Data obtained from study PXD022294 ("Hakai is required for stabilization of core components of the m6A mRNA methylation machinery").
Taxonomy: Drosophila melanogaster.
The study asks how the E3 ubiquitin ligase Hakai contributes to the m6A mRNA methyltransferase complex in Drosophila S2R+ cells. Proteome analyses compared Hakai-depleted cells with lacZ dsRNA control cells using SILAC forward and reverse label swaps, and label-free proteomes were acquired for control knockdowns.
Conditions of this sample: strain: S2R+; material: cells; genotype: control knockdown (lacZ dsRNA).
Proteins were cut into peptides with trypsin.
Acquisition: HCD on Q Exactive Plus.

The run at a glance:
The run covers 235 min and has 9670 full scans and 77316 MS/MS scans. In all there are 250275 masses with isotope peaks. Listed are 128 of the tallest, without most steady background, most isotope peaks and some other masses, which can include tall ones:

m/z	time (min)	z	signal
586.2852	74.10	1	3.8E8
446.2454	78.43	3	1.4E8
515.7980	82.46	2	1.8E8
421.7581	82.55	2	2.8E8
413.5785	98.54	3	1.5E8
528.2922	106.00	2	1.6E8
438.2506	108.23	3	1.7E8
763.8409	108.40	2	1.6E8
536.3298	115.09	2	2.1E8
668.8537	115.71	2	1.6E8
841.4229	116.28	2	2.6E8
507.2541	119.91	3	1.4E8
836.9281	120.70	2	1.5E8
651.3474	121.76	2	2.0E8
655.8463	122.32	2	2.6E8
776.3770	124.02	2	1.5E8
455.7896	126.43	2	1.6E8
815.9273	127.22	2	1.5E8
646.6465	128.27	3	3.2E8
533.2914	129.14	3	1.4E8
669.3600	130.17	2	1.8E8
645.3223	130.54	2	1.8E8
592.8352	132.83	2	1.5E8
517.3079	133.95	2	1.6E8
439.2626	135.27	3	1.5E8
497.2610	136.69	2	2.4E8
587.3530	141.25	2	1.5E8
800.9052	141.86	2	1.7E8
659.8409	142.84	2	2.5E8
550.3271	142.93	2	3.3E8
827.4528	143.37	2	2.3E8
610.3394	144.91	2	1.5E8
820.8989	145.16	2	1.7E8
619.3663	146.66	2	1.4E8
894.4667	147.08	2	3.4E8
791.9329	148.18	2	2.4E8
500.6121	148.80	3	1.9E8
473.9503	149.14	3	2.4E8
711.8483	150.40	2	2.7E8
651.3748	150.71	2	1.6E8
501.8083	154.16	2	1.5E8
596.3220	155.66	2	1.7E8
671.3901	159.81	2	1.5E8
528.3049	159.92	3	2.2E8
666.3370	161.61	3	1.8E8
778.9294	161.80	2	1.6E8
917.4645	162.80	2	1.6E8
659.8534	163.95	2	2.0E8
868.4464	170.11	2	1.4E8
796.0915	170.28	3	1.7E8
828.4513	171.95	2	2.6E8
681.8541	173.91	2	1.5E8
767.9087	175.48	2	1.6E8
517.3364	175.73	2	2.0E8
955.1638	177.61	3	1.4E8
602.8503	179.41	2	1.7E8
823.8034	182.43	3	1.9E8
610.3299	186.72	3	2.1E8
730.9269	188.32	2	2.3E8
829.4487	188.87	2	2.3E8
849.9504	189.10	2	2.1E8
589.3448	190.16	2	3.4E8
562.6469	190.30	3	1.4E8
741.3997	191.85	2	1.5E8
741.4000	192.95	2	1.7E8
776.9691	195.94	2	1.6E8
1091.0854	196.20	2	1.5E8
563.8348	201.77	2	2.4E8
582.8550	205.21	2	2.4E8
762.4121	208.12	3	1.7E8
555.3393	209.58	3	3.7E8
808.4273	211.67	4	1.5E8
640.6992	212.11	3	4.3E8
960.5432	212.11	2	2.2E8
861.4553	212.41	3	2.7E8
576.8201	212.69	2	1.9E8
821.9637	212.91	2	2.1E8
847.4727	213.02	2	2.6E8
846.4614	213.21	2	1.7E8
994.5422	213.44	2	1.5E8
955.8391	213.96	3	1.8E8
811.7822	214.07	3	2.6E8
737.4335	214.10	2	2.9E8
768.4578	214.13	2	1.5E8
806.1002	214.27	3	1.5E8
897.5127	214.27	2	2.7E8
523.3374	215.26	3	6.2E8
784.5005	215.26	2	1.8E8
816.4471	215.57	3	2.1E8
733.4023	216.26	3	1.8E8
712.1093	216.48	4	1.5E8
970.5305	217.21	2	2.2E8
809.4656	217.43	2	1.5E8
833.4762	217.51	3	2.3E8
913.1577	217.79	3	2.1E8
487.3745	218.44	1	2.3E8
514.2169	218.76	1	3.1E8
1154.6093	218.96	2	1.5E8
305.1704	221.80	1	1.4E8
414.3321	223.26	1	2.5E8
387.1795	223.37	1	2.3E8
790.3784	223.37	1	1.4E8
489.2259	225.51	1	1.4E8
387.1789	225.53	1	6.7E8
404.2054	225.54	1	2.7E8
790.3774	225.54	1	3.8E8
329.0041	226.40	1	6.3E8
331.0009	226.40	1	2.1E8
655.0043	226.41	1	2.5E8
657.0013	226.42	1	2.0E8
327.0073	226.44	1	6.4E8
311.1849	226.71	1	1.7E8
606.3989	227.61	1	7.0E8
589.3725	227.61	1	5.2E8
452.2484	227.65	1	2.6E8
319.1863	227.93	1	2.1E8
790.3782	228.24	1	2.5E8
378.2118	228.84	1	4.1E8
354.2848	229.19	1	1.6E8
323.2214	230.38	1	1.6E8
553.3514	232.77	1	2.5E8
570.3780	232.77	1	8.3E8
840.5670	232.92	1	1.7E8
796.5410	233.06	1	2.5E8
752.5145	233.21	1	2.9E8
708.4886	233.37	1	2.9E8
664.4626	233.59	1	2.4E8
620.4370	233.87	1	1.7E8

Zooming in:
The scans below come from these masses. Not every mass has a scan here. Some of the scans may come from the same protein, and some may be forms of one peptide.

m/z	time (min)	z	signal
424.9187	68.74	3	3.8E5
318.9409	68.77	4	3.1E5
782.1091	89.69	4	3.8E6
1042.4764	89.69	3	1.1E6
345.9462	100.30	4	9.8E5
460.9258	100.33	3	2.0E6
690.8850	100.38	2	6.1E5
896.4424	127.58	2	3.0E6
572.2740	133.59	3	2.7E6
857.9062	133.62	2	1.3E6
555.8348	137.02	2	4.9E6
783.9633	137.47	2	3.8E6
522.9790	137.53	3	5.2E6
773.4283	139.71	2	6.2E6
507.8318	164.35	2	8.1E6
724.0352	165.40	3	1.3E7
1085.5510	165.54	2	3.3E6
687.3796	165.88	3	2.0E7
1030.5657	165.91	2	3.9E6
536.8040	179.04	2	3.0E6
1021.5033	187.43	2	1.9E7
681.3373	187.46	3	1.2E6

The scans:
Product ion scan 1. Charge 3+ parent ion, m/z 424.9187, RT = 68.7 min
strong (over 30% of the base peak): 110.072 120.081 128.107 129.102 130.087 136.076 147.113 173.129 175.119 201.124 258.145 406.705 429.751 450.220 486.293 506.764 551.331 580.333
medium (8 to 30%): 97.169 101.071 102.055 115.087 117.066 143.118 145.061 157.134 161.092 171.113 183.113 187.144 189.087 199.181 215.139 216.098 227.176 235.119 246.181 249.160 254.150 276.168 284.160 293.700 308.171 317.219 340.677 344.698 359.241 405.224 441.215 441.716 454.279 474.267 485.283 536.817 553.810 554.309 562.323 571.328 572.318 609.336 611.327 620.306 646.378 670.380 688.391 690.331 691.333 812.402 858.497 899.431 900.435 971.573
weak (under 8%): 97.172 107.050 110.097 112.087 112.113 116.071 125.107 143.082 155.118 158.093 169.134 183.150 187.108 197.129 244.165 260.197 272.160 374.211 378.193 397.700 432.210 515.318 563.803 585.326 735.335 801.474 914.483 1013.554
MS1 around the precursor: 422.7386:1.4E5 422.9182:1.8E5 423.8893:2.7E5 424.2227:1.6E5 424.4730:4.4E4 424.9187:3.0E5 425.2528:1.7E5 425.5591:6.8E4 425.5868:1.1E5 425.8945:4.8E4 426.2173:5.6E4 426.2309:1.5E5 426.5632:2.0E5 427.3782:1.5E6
Suggested sequence: ISTLGLHPHAVK
Match confidence: 99%
Close rivals: none found
Protein: Probable ATP-dependent RNA helicase CG8611 (CG8611, Q86B47)
Annotated peaks: 110.072 (imm. H), 129.102 (y1-H2O), 130.087 (y1-NH3), 147.113 (y1), 173.129 (a2), 183.113 (b2-H2O), 201.124 (b2), 246.181 (y2), 254.150 (int TLG-H2O), 272.160 (int TLG), 276.168 (y5^2), 284.160 (b3-H2O), 308.171 (int GLH), 317.219 (y3), 344.698 (y6^2), 405.224 (int GLHP), 429.751 (y8^2), 454.279 (y4), 486.293 (y9^2), 536.817 (y10^2), 551.331 (y5), 571.328 (y11-H2O^2), 580.333 (y11^2), 688.391 (y6), 801.474 (y7), 858.497 (y8), 971.573 (y9)
Probably co-isolated: SGLISGGSHDLAR/3 at m/z 423.89, with 145.061 (b2), 175.119 (y1), 258.145 (b3), 359.241 (y3), 474.267 (y4), 611.327 (y5), 812.402 (y8), 899.431 (y9)

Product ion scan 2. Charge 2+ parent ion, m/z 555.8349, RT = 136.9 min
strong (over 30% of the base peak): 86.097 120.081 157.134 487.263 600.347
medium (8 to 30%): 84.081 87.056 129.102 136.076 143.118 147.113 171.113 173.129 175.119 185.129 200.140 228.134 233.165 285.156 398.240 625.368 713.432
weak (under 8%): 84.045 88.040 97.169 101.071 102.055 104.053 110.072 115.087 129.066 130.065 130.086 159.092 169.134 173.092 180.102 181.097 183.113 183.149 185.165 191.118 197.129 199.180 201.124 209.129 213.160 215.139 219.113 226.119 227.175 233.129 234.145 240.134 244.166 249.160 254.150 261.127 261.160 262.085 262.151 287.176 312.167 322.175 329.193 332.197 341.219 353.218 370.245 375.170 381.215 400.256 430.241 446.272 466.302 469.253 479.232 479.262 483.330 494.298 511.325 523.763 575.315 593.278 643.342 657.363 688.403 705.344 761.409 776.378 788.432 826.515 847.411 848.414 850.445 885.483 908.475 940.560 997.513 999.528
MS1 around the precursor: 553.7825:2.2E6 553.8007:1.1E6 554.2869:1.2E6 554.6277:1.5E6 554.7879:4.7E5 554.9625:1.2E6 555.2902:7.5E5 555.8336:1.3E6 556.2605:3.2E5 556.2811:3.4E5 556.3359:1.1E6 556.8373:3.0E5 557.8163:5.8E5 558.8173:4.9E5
Suggested sequence: GINILIGTPGR
Match confidence: 99%
Close rivals: none found
Protein: Probable ATP-dependent RNA helicase CG8611 (CG8611, Q86B47)
Annotated peaks: 86.097 (imm. L/I), 87.056 (imm. N), 143.118 (a2), 171.113 (b2), 175.119 (y1), 285.156 (b3), 312.167 (y3-NH3), 329.193 (y3), 341.219 (int INI), 370.245 (a4), 381.215 (b4-NH3), 398.240 (b4), 430.241 (y4), 469.253 (y5-H2O), 483.330 (a5), 487.263 (y5), 494.298 (b5-NH3), 511.325 (b5), 600.347 (y6), 713.432 (y7), 826.515 (y8), 940.560 (y9)

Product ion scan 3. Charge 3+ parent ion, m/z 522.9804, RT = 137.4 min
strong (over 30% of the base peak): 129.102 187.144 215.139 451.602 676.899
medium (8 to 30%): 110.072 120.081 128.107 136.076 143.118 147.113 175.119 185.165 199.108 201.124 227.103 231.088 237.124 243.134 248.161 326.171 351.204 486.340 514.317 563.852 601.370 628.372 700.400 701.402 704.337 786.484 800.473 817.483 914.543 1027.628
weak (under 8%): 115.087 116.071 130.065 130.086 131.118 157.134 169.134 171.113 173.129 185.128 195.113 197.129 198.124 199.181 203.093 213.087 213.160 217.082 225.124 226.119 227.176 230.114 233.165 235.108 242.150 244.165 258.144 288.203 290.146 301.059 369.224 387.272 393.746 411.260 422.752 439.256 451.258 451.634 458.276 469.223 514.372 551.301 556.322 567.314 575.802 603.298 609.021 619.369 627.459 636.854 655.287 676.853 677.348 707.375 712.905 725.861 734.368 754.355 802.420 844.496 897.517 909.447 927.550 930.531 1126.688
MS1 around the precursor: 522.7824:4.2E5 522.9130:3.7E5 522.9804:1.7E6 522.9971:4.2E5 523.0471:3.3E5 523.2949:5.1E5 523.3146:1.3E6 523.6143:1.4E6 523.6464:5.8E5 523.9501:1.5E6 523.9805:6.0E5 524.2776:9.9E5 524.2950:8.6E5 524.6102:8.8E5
Suggested sequence: TIPEVLQGKDVLVR
Match confidence: 99%
Close rivals: none found
Protein: Probable ATP-dependent RNA helicase CG8611 (CG8611, Q86B47)
Annotated peaks: 175.119 (y1), 187.144 (a2), 197.129 (b2-H2O), 215.139 (b2), 326.171 (int PEV), 387.272 (y3), 393.746 (y7^2), 439.256 (int IPEV), 451.602 (y12^3), 486.340 (y4), 514.317 (y9^2), 563.852 (y10^2), 567.314 (int PEVLQ), 601.370 (y5), 619.369 (y11-H2O^2), 628.372 (y11^2), 676.899 (y12^2), 786.484 (y7), 897.517 (y8-NH3), 914.543 (y8), 1027.628 (y9), 1126.688 (y10)

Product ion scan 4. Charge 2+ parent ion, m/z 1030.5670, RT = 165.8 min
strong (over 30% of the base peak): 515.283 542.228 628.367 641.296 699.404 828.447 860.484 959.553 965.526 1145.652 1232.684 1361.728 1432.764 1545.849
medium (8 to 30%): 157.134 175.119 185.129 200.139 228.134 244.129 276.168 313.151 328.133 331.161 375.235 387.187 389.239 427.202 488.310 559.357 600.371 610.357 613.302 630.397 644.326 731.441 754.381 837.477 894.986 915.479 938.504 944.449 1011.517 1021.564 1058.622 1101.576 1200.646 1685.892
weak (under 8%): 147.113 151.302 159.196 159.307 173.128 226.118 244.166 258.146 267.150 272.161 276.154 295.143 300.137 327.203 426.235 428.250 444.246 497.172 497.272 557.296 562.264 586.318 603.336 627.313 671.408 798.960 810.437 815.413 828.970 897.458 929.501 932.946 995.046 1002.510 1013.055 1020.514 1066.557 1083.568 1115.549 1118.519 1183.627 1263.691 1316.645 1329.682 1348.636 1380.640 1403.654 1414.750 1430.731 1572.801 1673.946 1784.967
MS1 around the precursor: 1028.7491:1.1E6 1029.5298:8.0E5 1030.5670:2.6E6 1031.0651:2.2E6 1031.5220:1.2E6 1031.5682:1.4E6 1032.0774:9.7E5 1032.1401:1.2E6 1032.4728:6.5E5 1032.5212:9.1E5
Suggested sequence: AISDKLAESSVVETAAIVTR
Match confidence: 99%
Close rivals: none found
Protein: SD02803p (fmt, Q95R81)
Annotated peaks: 157.134 (a2), 175.119 (y1), 185.129 (b2), 244.129 (int DK), 244.166 (a3), 272.161 (b3), 276.168 (y2), 313.151 (int SDK-H2O), 331.161 (int SDK), 375.235 (y3), 387.187 (b4), 428.250 (int DKLA), 444.246 (int ISDK), 497.272 (b5-H2O), 515.283 (b5), 559.357 (y5), 600.371 (a6), 610.357 (b6-H2O), 628.367 (b6), 630.397 (y6), 671.408 (a7), 699.404 (b7), 731.441 (y7), 810.437 (b8-H2O), 828.447 (b8), 828.970 (y16-NH3^2), 837.477 (y16^2), 860.484 (y8), 894.986 (y17^2), 915.479 (b9), 929.501 (y18-H2O^2), 938.504 (y18^2), 959.553 (y9), 995.046 (y19^2), 1002.510 (b10), 1021.564 (p-H2O^2), 1058.622 (y10), 1083.568 (b11-H2O), 1101.576 (b11), 1145.652 (y11), 1183.627 (b12-NH3), 1200.646 (b12), 1232.684 (y12), 1329.682 (b13), 1361.728 (y13), 1414.750 (y14-H2O), 1430.731 (b14), 1432.764 (y14), 1545.849 (y15), 1572.801 (b16), 1673.946 (y16), 1685.892 (b17), 1784.967 (b18)

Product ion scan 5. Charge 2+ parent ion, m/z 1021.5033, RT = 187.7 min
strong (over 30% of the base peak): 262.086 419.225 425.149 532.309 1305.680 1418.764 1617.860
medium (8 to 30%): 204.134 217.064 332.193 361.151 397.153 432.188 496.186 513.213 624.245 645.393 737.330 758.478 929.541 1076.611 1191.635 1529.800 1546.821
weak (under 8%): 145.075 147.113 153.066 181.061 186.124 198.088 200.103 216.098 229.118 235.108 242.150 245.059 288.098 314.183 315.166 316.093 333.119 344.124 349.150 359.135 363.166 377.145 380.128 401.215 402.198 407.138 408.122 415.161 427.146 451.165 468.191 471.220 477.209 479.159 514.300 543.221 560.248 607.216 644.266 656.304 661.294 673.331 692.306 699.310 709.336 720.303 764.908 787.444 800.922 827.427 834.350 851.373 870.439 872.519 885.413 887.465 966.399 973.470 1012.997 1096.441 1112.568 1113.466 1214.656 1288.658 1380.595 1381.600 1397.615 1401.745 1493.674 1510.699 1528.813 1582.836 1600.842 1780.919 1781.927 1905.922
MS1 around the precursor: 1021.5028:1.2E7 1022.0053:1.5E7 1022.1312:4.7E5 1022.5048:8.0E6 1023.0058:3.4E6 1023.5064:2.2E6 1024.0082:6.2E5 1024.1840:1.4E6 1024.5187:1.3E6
Suggested sequence: M(+15.99)NYAQLNDFGNLIISQGK
Match confidence: 98%
Close rivals: none found
Protein: a variant or close relative of Protein argonaute-2 (AGO2, Q9VUQ5)
Annotated peaks: 147.113 (y1), 186.124 (y2-H2O), 198.088 (b2-CH4SO), 200.103 (int AQ), 204.134 (y2), 216.098 (int SQ), 235.108 (int YA), 242.150 (int QL), 245.059 (b2-NH3), 262.086 (b2), 314.183 (y3-H2O), 315.166 (y3-NH3), 332.193 (y3), 349.150 (int NYA), 361.151 (b3-CH4SO), 363.166 (int YAQ), 377.145 (int NDF), 397.153 (a3), 401.215 (y4-H2O), 402.198 (y4-NH3), 407.138 (b3-H2O), 408.122 (b3-NH3), 419.225 (y4), 425.149 (b3), 432.188 (b4-CH4SO), 468.191 (a4), 471.220 (int QLND), 477.209 (int NYAQ), 479.159 (b4-NH3), 496.186 (b4), 514.300 (y5-H2O), 532.309 (y5), 560.248 (b5-CH4SO), 607.216 (b5-NH3), 624.245 (b5), 645.393 (y6), 673.331 (b6-CH4SO), 709.336 (a6), 720.303 (b6-NH3), 737.330 (b6), 758.478 (y7), 764.908 (y14-H2O^2), 800.922 (y15-NH3^2), 834.350 (b7-NH3), 851.373 (b7), 872.519 (y8), 929.541 (y9), 966.399 (b8), 1012.997 (p-NH3^2), 1076.611 (y10), 1096.441 (b9-NH3), 1113.466 (b9), 1191.635 (y11), 1288.658 (y12-NH3), 1305.680 (y12), 1380.595 (b12-NH3), 1381.600 (b12-NH3 iso1), 1397.615 (b12), 1401.745 (y13-NH3), 1418.764 (y13), 1493.674 (b13-NH3), 1510.699 (b13), 1528.813 (y14-H2O), 1529.800 (y14-NH3), 1546.821 (y14), 1600.842 (y15-NH3), 1617.860 (y15), 1780.919 (y16)

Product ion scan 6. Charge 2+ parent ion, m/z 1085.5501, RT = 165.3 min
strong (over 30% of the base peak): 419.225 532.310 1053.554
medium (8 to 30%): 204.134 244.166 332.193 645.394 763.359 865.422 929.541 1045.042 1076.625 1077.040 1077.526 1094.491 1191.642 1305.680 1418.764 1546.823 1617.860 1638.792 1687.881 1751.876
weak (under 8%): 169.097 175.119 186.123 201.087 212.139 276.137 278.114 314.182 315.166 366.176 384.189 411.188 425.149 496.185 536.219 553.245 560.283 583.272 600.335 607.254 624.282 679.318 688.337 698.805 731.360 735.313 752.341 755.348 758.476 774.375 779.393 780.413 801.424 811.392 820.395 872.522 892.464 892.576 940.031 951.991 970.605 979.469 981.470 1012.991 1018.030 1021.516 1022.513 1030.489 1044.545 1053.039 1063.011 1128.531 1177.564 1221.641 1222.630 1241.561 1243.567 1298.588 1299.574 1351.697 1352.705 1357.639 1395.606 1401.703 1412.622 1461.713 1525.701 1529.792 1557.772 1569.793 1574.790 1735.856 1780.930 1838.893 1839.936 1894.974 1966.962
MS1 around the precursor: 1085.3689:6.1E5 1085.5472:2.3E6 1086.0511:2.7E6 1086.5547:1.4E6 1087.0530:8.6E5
Compared with scan 5, this peptide measures about 128.09 Da heavier. Recurring here: scan 5's y8, y9, y11, y12, y13, y14, y15 and y16. Moved by the same mass: that scan's b3 to 553.245 (b4 here), b4 to 624.282 (b5 here), b5 to 752.341 (b6 here), b6 to 865.422 (b7 here), b7 to 979.469 (b8 here).
Suggested sequence: KM(+15.99)NYAQLNDFGNLIISQGK
Match confidence: 99%
Close rivals: none found
Protein: a variant or close relative of Protein argonaute-2 (AGO2, Q9VUQ5)
Annotated peaks: 186.123 (y2-H2O), 204.134 (y2), 212.139 (b2-CH4SO), 276.137 (b2), 278.114 (int NY), 314.182 (y3-H2O), 315.166 (y3-NH3), 332.193 (y3), 419.225 (y4), 425.149 (int M(+15.99)NY), 496.185 (int M(+15.99)NYA), 532.310 (y5), 536.219 (b4-NH3), 553.245 (b4), 560.283 (b5-CH4SO), 607.254 (b5-NH3), 624.282 (b5), 645.394 (y6), 688.337 (b6-CH4SO), 735.313 (b6-NH3), 752.341 (b6), 758.476 (y7), 763.359 (b13^2), 801.424 (b7-CH4SO), 811.392 (b14-NH3^2), 865.422 (b7), 872.522 (y8), 929.541 (y9), 979.469 (b8), 1012.991 (y18-NH3^2), 1021.516 (y18^2), 1030.489 (b9-CH4SO), 1053.554 (p-CH4SO^2), 1077.040 (p-NH3^2), 1094.491 (b9), 1177.564 (b10-CH4SO), 1191.642 (y11), 1241.561 (b10), 1298.588 (b11), 1305.680 (y12), 1395.606 (b12-NH3), 1412.622 (b12), 1418.764 (y13), 1461.713 (b13-CH4SO), 1525.701 (b13), 1529.792 (y14-NH3), 1546.823 (y14), 1574.790 (b14-CH4SO), 1617.860 (y15), 1638.792 (b14), 1687.881 (b15-CH4SO), 1751.876 (b15), 1780.930 (y16), 1838.893 (b16), 1894.974 (y17), 1966.962 (b17)

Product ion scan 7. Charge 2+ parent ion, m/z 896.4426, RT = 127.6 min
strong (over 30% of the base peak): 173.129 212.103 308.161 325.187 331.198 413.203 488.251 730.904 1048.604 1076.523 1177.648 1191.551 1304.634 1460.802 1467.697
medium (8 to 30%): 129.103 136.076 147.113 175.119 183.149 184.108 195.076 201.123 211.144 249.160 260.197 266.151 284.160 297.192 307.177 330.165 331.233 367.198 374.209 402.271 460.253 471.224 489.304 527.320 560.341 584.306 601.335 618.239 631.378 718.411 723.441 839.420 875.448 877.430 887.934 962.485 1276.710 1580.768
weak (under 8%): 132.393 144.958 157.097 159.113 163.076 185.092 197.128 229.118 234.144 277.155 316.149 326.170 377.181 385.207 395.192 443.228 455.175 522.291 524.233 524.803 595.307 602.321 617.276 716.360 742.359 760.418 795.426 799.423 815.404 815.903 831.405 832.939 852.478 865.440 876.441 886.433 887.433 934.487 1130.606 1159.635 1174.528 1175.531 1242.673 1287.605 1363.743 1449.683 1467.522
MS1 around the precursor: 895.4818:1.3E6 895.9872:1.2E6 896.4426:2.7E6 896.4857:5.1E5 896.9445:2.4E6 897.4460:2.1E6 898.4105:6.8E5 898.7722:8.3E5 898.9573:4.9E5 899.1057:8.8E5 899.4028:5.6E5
Suggested sequence: NPLYIDNSDEAASAALK
Match confidence: 99%
Close rivals: none found
Protein: Probable ATP-dependent RNA helicase CG8611 (CG8611, Q86B47)
Annotated peaks: 129.103 (y1-H2O), 136.076 (imm. Y), 147.113 (y1), 183.149 (int PL-CO), 184.108 (a2), 195.076 (b2-NH3), 211.144 (int PL), 212.103 (b2), 229.118 (int ID), 249.160 (int LY-CO), 260.197 (y2), 277.155 (int LY), 297.192 (a3), 307.177 (b3-H2O), 308.161 (b3-NH3), 325.187 (b3), 331.233 (y3), 374.209 (int PLY), 402.271 (y4), 460.253 (a4), 471.224 (b4-NH3), 488.251 (b4), 489.304 (y5), 560.341 (y6), 584.306 (b5-NH3), 601.335 (b5), 602.321 (int PLYID), 631.378 (y7), 716.360 (b6), 760.418 (y8), 839.420 (y16^2), 875.448 (y9), 887.433 (p-H2O^2), 887.934 (p-NH3^2), 962.485 (y10), 1076.523 (y11), 1174.528 (y12-NH3), 1175.531 (y12-NH3 iso1), 1191.551 (y12), 1287.605 (y13-NH3), 1304.634 (y13), 1449.683 (y14-H2O), 1467.697 (y14), 1580.768 (y15)
Probably co-isolated: TVEPSVEPVEPVPVPSK/2 at m/z 895.48, with 201.123 (b2), 234.144 (y2), 330.165 (b3), 331.198 (y3), 527.320 (y5), 723.441 (y7), 742.359 (b7), 852.478 (y8), 1048.604 (y10), 1177.648 (y11), 1276.710 (y12), 1363.743 (y13), 1460.802 (y14)

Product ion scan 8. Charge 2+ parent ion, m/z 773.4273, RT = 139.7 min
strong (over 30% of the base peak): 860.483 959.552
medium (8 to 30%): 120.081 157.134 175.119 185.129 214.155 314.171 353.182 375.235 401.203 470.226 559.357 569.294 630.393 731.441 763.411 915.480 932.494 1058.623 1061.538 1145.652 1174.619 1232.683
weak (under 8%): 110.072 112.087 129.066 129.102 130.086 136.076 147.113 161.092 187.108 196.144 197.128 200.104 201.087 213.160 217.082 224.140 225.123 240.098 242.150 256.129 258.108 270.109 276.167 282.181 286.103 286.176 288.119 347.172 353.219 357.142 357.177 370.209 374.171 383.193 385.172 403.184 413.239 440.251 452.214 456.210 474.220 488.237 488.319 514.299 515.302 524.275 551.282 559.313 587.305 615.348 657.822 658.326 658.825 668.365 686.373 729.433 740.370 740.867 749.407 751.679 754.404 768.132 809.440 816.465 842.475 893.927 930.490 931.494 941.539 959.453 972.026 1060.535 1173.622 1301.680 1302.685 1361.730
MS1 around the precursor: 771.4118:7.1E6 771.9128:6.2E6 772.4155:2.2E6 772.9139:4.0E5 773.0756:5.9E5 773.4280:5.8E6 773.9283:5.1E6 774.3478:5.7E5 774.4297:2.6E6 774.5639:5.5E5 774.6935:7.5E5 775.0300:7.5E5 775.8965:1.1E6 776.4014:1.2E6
Relative to scan 4, this peptide measures about 514.28 Da lighter. The peaks in common include scan 4's y6, y7, y8, y9, y10, y11, y12 and y13. Moved by the same mass: that scan's b7 to 185.129 (b2 here), b8 to 314.171 (b3 here), b9 to 401.203 (b4 here), b10 to 488.237 (b5 here), b11 to 587.305 (b6 here).
Suggested sequence: LAESSVVETAAIVTR
Match confidence: 99%
Close rivals: none found
Protein: SD02803p (fmt, Q95R81)
Annotated peaks: 112.087 (imm. R-NH3), 157.134 (a2), 175.119 (y1), 185.129 (b2), 187.108 (int SV), 201.087 (int AE), 213.160 (int IV), 217.082 (int ES), 270.109 (int AES-H2O), 276.167 (y2), 286.176 (a3), 288.119 (int AES), 314.171 (b3), 375.235 (y3), 383.193 (b4-H2O), 401.203 (b4), 403.184 (int ESSV), 470.226 (b5-H2O), 488.237 (b5), 488.319 (y4), 559.313 (a6), 559.357 (y5), 569.294 (b6-H2O), 587.305 (b6), 630.393 (y6), 668.365 (b7-H2O), 686.373 (b7), 731.441 (y7), 842.475 (y8-H2O), 860.483 (y8), 941.539 (y9-H2O), 959.552 (y9), 1058.623 (y10), 1145.652 (y11), 1232.683 (y12), 1361.730 (y13)

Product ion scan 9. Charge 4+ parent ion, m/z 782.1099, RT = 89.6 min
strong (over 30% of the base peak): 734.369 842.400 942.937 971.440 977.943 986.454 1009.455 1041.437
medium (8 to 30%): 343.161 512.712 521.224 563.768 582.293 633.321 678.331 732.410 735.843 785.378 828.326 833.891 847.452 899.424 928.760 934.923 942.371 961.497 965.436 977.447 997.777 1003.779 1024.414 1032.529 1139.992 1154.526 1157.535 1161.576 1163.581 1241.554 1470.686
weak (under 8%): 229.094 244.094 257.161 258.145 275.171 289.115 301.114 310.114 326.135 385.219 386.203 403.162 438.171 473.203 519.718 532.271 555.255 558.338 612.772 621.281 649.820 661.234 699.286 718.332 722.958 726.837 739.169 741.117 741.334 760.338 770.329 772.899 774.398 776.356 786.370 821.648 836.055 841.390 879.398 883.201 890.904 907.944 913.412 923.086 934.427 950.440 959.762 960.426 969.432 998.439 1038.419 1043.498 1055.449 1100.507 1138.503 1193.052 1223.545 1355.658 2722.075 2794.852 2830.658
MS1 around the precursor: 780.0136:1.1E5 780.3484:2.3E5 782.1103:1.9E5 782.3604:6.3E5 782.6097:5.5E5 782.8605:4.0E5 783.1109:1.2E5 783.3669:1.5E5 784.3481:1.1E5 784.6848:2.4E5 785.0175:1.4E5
Suggested sequence: VNEFNHANDISSNNVDGHEANITTEQQK
Match confidence: 99%
Close rivals: none found
Protein: SD02803p (fmt, Q95R81)
Annotated peaks: 229.094 (int NN), 244.094 (int NE), 257.161 (y2-H2O), 258.145 (y2-NH3), 275.171 (y2), 289.115 (int SSN), 301.114 (int AND), 310.114 (int DGH), 326.135 (b3-NH3), 343.161 (b3), 385.219 (y3-H2O), 386.203 (y3-NH3), 438.171 (int HAND), 473.203 (b4-NH3), 512.712 (b9-NH3^2), 521.224 (b9^2), 532.271 (y4), 612.772 (b11-NH3^2), 621.281 (b11^2), 633.321 (y5), 649.820 (y11^2), 678.331 (y12^2), 726.837 (y13-H2O^2), 734.369 (y6), 735.843 (y13^2), 741.334 (b6), 770.329 (b14-NH3^2), 785.378 (y14^2), 833.891 (y15-NH3^2), 841.390 (y23^3), 842.400 (y15^2), 847.452 (y7), 879.398 (y24^3), 890.904 (y16-NH3^2), 899.424 (y16^2), 934.427 (y17-NH3^2), 934.923 (y17-NH3^2 iso1), 942.937 (y17^2), 961.497 (y8), 971.440 (y26^3), 977.447 (y18-H2O^2), 977.943 (y18-NH3^2), 986.454 (y18^2), 1009.455 (y27^3), 1024.414 (b9-NH3), 1032.529 (y9), 1041.437 (b9), 1100.507 (y20^2), 1139.992 (b21^2), 1154.526 (b10), 1157.535 (y21^2), 1161.576 (y10), 1193.052 (y22^2), 1223.545 (b11-H2O), 1241.554 (b11), 1355.658 (y12), 1470.686 (y13)

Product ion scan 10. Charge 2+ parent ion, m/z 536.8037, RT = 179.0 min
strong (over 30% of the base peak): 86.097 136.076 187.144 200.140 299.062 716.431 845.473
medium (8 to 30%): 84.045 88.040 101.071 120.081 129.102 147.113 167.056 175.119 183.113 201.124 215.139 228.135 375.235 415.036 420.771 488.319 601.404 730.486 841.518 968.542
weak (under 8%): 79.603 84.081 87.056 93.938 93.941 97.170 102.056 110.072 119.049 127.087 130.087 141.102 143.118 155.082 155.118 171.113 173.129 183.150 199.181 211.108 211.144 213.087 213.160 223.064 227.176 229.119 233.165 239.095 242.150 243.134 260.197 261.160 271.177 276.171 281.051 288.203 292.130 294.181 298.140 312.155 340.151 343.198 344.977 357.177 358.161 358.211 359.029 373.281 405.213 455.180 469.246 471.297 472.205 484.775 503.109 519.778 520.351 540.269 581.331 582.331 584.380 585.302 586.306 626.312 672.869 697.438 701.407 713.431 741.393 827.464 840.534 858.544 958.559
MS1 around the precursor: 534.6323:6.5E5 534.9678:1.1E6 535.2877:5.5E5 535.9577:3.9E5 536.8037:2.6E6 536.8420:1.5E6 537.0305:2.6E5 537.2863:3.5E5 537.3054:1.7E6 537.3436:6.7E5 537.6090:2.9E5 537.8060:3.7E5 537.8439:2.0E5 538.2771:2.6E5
Suggested sequence: NLEDLLSIR
Match confidence: 99%
Close rivals: none found
Protein: Probable ATP-dependent RNA helicase CG8611 (CG8611, Q86B47)
Annotated peaks: 84.045 (imm. E-H2O), 86.097 (imm. L/I), 87.056 (a1), 88.040 (imm. D), 102.056 (imm. E), 173.129 (int LS-CO), 175.119 (y1), 183.113 (int LS-H2O), 199.181 (int LL-CO), 200.140 (a2), 201.124 (int LS), 211.108 (b2-NH3), 227.176 (int LL), 228.135 (b2), 229.119 (int DL), 243.134 (int LE), 271.177 (y2-NH3), 288.203 (y2), 340.151 (b3-NH3), 357.177 (b3), 358.161 (int LED), 358.211 (y3-NH3), 375.235 (y3), 455.180 (b4-NH3), 471.297 (y4-NH3), 472.205 (b4), 488.319 (y4), 584.380 (y5-NH3), 601.404 (y5), 716.431 (y6), 827.464 (y7-H2O), 845.473 (y7), 958.559 (y8)
Probably co-isolated: TLQPIFLLK/2 at m/z 536.84, with 147.113 (y1), 215.139 (b2), 260.197 (y2), 343.198 (b3), 373.281 (y3), 520.351 (y4), 730.486 (y6), 858.544 (y7)

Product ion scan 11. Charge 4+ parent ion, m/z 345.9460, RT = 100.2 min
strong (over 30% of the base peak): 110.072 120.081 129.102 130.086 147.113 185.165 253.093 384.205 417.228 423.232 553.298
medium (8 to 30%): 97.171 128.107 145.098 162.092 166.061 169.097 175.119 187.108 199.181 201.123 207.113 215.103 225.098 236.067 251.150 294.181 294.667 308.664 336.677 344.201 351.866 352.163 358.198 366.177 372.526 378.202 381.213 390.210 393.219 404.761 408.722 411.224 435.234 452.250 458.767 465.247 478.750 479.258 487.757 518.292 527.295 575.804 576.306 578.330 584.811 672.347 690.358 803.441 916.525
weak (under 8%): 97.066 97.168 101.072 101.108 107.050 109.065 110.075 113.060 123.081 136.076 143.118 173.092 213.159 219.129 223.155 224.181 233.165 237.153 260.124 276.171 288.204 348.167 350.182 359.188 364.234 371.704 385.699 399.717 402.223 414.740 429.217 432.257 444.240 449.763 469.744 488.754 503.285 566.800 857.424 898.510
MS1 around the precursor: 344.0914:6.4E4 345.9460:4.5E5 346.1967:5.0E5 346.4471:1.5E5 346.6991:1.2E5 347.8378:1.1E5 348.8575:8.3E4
Suggested sequence: LVDHLLHTASFK
Match confidence: 99%
Close rivals: none found
Protein: Probable ATP-dependent RNA helicase CG8611 (CG8611, Q86B47)
Annotated peaks: 101.108 (imm. K), 110.072 (imm. H), 120.081 (imm. F), 129.102 (y1-H2O), 130.086 (y1-NH3), 145.098 (int TA-CO), 147.113 (y1), 173.092 (int TA), 185.165 (a2), 187.108 (int VD-CO), 213.159 (b2), 215.103 (int VD), 223.155 (int HL-CO), 225.098 (int DH-CO), 251.150 (int HL), 253.093 (int DH), 260.124 (int TAS), 276.171 (y2-H2O), 294.181 (y2), 336.677 (y6-H2O^2), 351.866 (y9^3), 352.163 (int VDH), 364.234 (int HLL), 366.177 (int DHL), 381.213 (y3), 390.210 (y10^3), 393.219 (y7-H2O^2), 402.223 (y7^2), 414.740 (b7^2), 423.232 (y11^3), 449.763 (y8-H2O^2), 452.250 (y4), 458.767 (y8^2), 465.247 (b4), 479.258 (int DHLL), 518.292 (y9-H2O^2), 527.295 (y9^2), 553.298 (y5), 575.804 (y10-H2O^2), 576.306 (y10-H2O^2 iso1), 578.330 (b5), 584.811 (y10^2), 672.347 (y6-H2O), 690.358 (y6), 803.441 (y7), 898.510 (y8-H2O), 916.525 (y8)

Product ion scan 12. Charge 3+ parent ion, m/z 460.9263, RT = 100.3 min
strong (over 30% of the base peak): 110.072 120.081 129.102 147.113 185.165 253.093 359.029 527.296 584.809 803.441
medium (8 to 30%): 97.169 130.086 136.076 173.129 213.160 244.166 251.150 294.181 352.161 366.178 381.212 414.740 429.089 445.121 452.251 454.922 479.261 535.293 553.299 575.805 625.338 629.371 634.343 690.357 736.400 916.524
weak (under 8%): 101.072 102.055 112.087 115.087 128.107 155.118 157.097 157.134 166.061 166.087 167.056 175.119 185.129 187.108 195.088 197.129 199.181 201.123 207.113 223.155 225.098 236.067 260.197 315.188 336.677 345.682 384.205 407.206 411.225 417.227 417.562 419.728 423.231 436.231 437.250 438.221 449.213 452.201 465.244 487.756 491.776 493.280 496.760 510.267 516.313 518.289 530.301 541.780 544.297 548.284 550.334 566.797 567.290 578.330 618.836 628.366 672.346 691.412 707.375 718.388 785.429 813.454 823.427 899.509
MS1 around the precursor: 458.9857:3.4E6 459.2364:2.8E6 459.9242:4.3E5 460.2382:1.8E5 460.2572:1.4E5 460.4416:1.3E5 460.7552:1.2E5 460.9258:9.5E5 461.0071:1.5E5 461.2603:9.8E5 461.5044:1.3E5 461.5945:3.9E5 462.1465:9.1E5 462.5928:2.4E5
Same neutral mass as scan 11, in a different charge state and at about the same time. Shared peaks include scan 11's y4, y5, y6, y7, y8, y9^2, y10^2 and y11^3.
Suggested sequence: LVDHLLHTASFK
Match confidence: 99%
Close rivals: none found
Protein: Probable ATP-dependent RNA helicase CG8611 (CG8611, Q86B47)
Annotated peaks: 110.072 (imm. H), 120.081 (imm. F), 129.102 (y1-H2O), 130.086 (y1-NH3), 147.113 (y1), 185.165 (a2), 213.160 (b2), 223.155 (int HL-CO), 225.098 (int DH-CO), 251.150 (int HL), 253.093 (int DH), 294.181 (y2), 336.677 (y6-H2O^2), 345.682 (y6^2), 352.161 (int VDH), 366.178 (int DHL), 381.212 (y3), 414.740 (b7^2), 423.231 (y11^3), 437.250 (a4), 452.251 (y4), 454.922 (p-H2O^3), 465.244 (b4), 479.261 (int DHLL), 491.776 (b9-H2O^2), 518.289 (y9-H2O^2), 527.296 (y9^2), 535.293 (y5-H2O), 544.297 (b10^2), 550.334 (a5), 553.299 (y5), 575.805 (y10-H2O^2), 578.330 (b5), 584.809 (y10^2), 625.338 (y11-H2O^2), 634.343 (y11^2), 672.346 (y6-H2O), 690.357 (y6), 691.412 (b6), 785.429 (y7-H2O), 803.441 (y7), 916.524 (y8)

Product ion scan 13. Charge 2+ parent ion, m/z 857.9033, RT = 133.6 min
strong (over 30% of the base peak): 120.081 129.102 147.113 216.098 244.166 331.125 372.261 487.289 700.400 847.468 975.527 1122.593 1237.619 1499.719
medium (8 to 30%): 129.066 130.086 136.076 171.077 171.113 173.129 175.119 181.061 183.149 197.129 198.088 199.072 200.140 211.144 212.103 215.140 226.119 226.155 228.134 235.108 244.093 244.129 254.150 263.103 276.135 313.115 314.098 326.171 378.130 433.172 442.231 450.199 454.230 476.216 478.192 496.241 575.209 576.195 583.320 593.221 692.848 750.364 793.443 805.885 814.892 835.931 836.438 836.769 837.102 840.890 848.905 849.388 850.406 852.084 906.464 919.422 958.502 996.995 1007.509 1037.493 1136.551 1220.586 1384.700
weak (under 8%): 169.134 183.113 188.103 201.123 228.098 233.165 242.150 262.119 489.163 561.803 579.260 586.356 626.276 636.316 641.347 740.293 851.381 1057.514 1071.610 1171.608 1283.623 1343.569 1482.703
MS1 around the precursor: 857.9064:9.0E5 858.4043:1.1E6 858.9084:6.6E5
Suggested sequence: SQDFDFQFNVDKPK
Match confidence: 99%
Close rivals: none found
Protein: Probable ATP-dependent RNA helicase CG8611 (CG8611, Q86B47)
Annotated peaks: 120.081 (imm. F), 129.102 (y1-H2O), 130.086 (y1-NH3), 147.113 (y1), 188.103 (a2), 198.088 (b2-H2O), 199.072 (b2-NH3), 216.098 (b2), 226.155 (y2-H2O), 235.108 (int DF-CO), 244.093 (int QD), 244.129 (int DK), 244.166 (y2), 262.119 (int FN), 263.103 (int DF), 276.135 (int FQ), 313.115 (b3-H2O), 314.098 (b3-NH3), 331.125 (b3), 372.261 (y3), 378.130 (int DFD), 450.199 (a4), 476.216 (int FNVD), 478.192 (b4), 487.289 (y4), 561.803 (y9^2), 575.209 (b5-H2O), 576.195 (b5-NH3), 586.356 (y5), 593.221 (b5), 692.848 (y11^2), 700.400 (y6), 740.293 (b6), 750.364 (y12^2), 805.885 (y13-NH3^2), 847.468 (y7), 848.905 (p-H2O^2), 849.388 (p-NH3^2), 958.502 (y8-NH3), 975.527 (y8), 1122.593 (y9), 1220.586 (y10-NH3), 1237.619 (y10), 1384.700 (y11), 1482.703 (y12-NH3), 1499.719 (y12)

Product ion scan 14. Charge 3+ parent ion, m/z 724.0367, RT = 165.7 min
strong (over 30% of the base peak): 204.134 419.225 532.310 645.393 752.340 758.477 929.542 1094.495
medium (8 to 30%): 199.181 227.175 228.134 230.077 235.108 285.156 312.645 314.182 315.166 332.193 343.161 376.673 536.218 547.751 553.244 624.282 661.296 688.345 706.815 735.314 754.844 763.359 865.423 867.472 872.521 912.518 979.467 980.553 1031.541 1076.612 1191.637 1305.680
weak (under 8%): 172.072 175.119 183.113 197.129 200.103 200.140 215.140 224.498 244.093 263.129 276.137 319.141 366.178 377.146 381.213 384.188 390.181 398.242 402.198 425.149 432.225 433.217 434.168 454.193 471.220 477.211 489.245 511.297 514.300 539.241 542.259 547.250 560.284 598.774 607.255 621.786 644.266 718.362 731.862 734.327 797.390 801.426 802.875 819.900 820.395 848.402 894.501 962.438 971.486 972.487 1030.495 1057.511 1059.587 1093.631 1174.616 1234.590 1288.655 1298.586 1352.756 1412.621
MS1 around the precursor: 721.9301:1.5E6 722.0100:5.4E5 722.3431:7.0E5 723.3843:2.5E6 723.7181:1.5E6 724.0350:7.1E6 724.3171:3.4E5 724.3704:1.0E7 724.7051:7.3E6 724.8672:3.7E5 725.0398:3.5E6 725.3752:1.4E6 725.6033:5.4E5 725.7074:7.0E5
Same neutral mass as scan 6, at another charge and at about the same time. The peaks in common include scan 6's y4, y5, y6, y7, y8, y9, y11 and y12.
Suggested sequence: KM(+15.99)NYAQLNDFGNLIISQGK
Match confidence: 99%
Close rivals: none found
Protein: a variant or close relative of Protein argonaute-2 (AGO2, Q9VUQ5)
Annotated peaks: 172.072 (int GN), 199.181 (int LI-CO), 200.103 (int AQ), 200.140 (int LN-CO), 204.134 (y2), 227.175 (int LI), 228.134 (int LN), 230.077 (int ND), 235.108 (int YA), 276.137 (b2), 285.156 (int GNL), 312.645 (b5^2), 314.182 (y3-H2O), 315.166 (y3-NH3), 319.141 (int FGN), 332.193 (y3), 343.161 (int LND), 376.673 (b6^2), 377.146 (int NDF), 390.181 (b3), 398.242 (int GNLI), 402.198 (y4-NH3), 419.225 (y4), 425.149 (int M(+15.99)NY), 432.225 (int FGNL), 433.217 (b7^2), 434.168 (int NDFG), 471.220 (int QLND), 477.211 (int NYAQ), 489.245 (b4-CH4SO), 514.300 (y5-H2O), 532.310 (y5), 536.218 (b4-NH3), 539.241 (b9-NH3^2), 547.751 (b9^2), 553.244 (b4), 560.284 (b5-CH4SO), 607.255 (b5-NH3), 624.282 (b5), 645.393 (y6), 688.345 (b6-CH4SO), 706.815 (b12^2), 718.362 (p-NH3^3), 734.327 (b6-H2O), 735.314 (b6-NH3), 752.340 (b6), 754.844 (b13-NH3^2), 758.477 (y7), 763.359 (b13^2), 801.426 (b7-CH4SO), 819.900 (b14^2), 820.395 (b14^2 iso1), 848.402 (b7-NH3), 865.423 (b7), 872.521 (y8), 912.518 (y9-NH3), 929.542 (y9), 962.438 (b8-NH3), 979.467 (b8), 1030.495 (b9-CH4SO), 1059.587 (y10-NH3), 1076.612 (y10), 1094.495 (b9), 1174.616 (y11-NH3), 1191.637 (y11), 1234.590 (b11-CH4SO), 1288.655 (y12-NH3), 1298.586 (b11), 1305.680 (y12), 1412.621 (b12)

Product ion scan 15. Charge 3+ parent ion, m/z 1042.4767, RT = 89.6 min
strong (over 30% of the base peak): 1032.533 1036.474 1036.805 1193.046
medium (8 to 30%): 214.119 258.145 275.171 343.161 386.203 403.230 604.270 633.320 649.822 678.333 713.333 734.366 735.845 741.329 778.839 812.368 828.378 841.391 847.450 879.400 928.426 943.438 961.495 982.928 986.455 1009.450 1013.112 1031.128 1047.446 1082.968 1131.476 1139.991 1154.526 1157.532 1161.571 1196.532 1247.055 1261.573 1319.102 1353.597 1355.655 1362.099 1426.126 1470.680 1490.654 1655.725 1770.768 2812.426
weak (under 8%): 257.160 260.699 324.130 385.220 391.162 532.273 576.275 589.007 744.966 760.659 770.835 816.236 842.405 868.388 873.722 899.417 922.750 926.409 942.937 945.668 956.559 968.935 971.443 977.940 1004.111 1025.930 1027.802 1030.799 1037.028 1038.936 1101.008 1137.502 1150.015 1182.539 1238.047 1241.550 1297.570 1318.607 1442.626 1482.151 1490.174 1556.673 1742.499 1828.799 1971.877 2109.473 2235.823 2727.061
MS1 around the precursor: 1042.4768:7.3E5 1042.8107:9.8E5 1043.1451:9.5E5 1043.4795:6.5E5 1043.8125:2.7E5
Same neutral mass as scan 9, at another charge and at about the same time. Shared peaks include that scan's y15^2, y16^2, y17^2, y18^2, y21^2, y22^2, y26^3 and y27^3.
Suggested sequence: VNEFNHANDISSNNVDGHEANITTEQQK
Match confidence: 99%
Close rivals: none found
Protein: SD02803p (fmt, Q95R81)
Annotated peaks: 214.119 (b2), 257.160 (y2-H2O), 258.145 (y2-NH3), 275.171 (y2), 324.130 (int GHE), 343.161 (b3), 385.220 (y3-H2O), 386.203 (y3-NH3), 391.162 (int NEF), 403.230 (y3), 532.273 (y4), 576.275 (a5), 604.270 (b5), 633.320 (y5), 649.822 (y11^2), 678.333 (y12^2), 713.333 (a6), 734.366 (y6), 735.845 (y13^2), 741.329 (b6), 778.839 (b14^2), 812.368 (b7), 828.378 (b15^2), 842.405 (y15^2), 847.450 (y7), 899.417 (y16^2), 926.409 (b8), 928.426 (y25^3), 942.937 (y17^2), 943.438 (y17^2 iso1), 961.495 (y8), 971.443 (y26^3), 977.940 (y18-NH3^2), 982.928 (b18^2), 986.455 (y18^2), 1009.450 (y27^3), 1032.533 (y9), 1036.474 (p-H2O^3), 1036.805 (p-NH3^3), 1038.936 (b19-NH3^2), 1047.446 (b19^2), 1082.968 (b20^2), 1131.476 (b21-NH3^2), 1137.502 (b10-NH3), 1139.991 (b21^2), 1154.526 (b10), 1157.532 (y21^2), 1161.571 (y10), 1193.046 (y22^2), 1196.532 (b22^2), 1238.047 (b23-H2O^2), 1241.550 (b11), 1247.055 (b23^2), 1261.573 (y23^2), 1297.570 (b24^2), 1318.607 (y24^2), 1319.102 (y24^2 iso1), 1353.597 (b25-NH3^2), 1355.655 (y12), 1362.099 (b25^2), 1426.126 (b26^2), 1442.626 (b13), 1470.680 (y13), 1490.174 (b27^2), 1556.673 (b14), 1655.725 (b15), 1770.768 (b16), 1971.877 (y18)

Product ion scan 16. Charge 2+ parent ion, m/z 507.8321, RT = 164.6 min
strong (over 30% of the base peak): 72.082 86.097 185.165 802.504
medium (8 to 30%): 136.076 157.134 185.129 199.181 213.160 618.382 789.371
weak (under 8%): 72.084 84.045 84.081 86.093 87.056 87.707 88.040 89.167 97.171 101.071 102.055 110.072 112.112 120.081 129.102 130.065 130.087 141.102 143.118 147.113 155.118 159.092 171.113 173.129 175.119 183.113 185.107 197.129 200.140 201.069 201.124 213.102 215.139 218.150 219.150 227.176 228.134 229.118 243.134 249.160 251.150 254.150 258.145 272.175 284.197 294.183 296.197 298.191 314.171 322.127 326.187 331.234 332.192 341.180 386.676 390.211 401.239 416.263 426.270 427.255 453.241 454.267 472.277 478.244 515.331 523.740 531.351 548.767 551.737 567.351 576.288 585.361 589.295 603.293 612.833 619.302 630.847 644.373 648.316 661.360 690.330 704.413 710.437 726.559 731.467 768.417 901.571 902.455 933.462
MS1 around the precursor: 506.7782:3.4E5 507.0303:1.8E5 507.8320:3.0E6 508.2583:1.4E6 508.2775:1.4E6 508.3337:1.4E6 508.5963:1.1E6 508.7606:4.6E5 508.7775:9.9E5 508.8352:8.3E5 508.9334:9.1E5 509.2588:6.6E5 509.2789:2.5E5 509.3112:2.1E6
Suggested sequence: LVALSSLLAK
Match confidence: 99%
Close rivals: none found
Protein: Probable ATP-dependent RNA helicase CG8611 (CG8611, Q86B47)
Annotated peaks: 72.082 (imm. V), 84.081 (imm. K-NH3), 86.097 (imm. L/I), 129.102 (y1-H2O), 130.087 (y1-NH3), 143.118 (int VA-CO), 147.113 (y1), 157.134 (int AL-CO), 171.113 (int VA), 185.129 (int AL), 185.165 (a2), 199.181 (int LL-CO), 200.140 (y2-H2O), 201.124 (y2-NH3), 213.160 (b2), 218.150 (y2), 227.176 (int LL), 284.197 (b3), 331.234 (y3), 401.239 (int LSSL), 531.351 (y5), 618.382 (y6), 731.467 (y7), 802.504 (y8), 901.571 (y9)

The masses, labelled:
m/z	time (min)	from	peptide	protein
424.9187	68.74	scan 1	ISTLGLHPHAVK	CG8611
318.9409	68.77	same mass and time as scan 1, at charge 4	ISTLGLHPHAVK	CG8611
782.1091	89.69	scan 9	VNEFNHANDISSNNVDGHEANITTEQQK	fmt
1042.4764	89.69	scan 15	VNEFNHANDISSNNVDGHEANITTEQQK	fmt
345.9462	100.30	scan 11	LVDHLLHTASFK	CG8611
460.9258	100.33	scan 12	LVDHLLHTASFK	CG8611
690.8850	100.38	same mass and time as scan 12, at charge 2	LVDHLLHTASFK	CG8611
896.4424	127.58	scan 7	NPLYIDNSDEAASAALK	CG8611
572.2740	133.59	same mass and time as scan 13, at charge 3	SQDFDFQFNVDKPK	CG8611
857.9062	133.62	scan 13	SQDFDFQFNVDKPK	CG8611
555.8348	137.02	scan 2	GINILIGTPGR	CG8611
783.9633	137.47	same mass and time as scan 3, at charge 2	TIPEVLQGKDVLVR	CG8611
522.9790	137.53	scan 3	TIPEVLQGKDVLVR	CG8611
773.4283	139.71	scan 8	LAESSVVETAAIVTR	fmt
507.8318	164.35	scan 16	LVALSSLLAK	CG8611
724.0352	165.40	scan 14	KM(+15.99)NYAQLNDFGNLIISQGK	a variant or close relative of AGO2
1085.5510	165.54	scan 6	KM(+15.99)NYAQLNDFGNLIISQGK	a variant or close relative of AGO2
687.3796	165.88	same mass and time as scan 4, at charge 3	AISDKLAESSVVETAAIVTR	fmt
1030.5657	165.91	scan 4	AISDKLAESSVVETAAIVTR	fmt
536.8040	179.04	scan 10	NLEDLLSIR	CG8611
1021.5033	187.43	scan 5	M(+15.99)NYAQLNDFGNLIISQGK	a variant or close relative of AGO2
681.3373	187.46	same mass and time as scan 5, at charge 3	M(+15.99)NYAQLNDFGNLIISQGK	a variant or close relative of AGO2

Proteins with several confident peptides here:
- Scans 1, 2, 3, 7, 10, 11, 12, 13 and 16: 8 peptides of Probable ATP-dependent RNA helicase CG8611 (CG8611, Q86B47). These scans cover residues 34-47, 329-349, 358-371, 453-475, 544-560 and 610-619 of its 975 residues.
- Scans 4, 8, 9 and 15: 3 peptides of SD02803p (fmt, Q95R81). These scans cover residues 879-898 and 943-970 of its 987 residues.
- Scans 5, 6 and 14: 2 peptides of Protein argonaute-2 (AGO2, Q9VUQ5) or of its close relatives.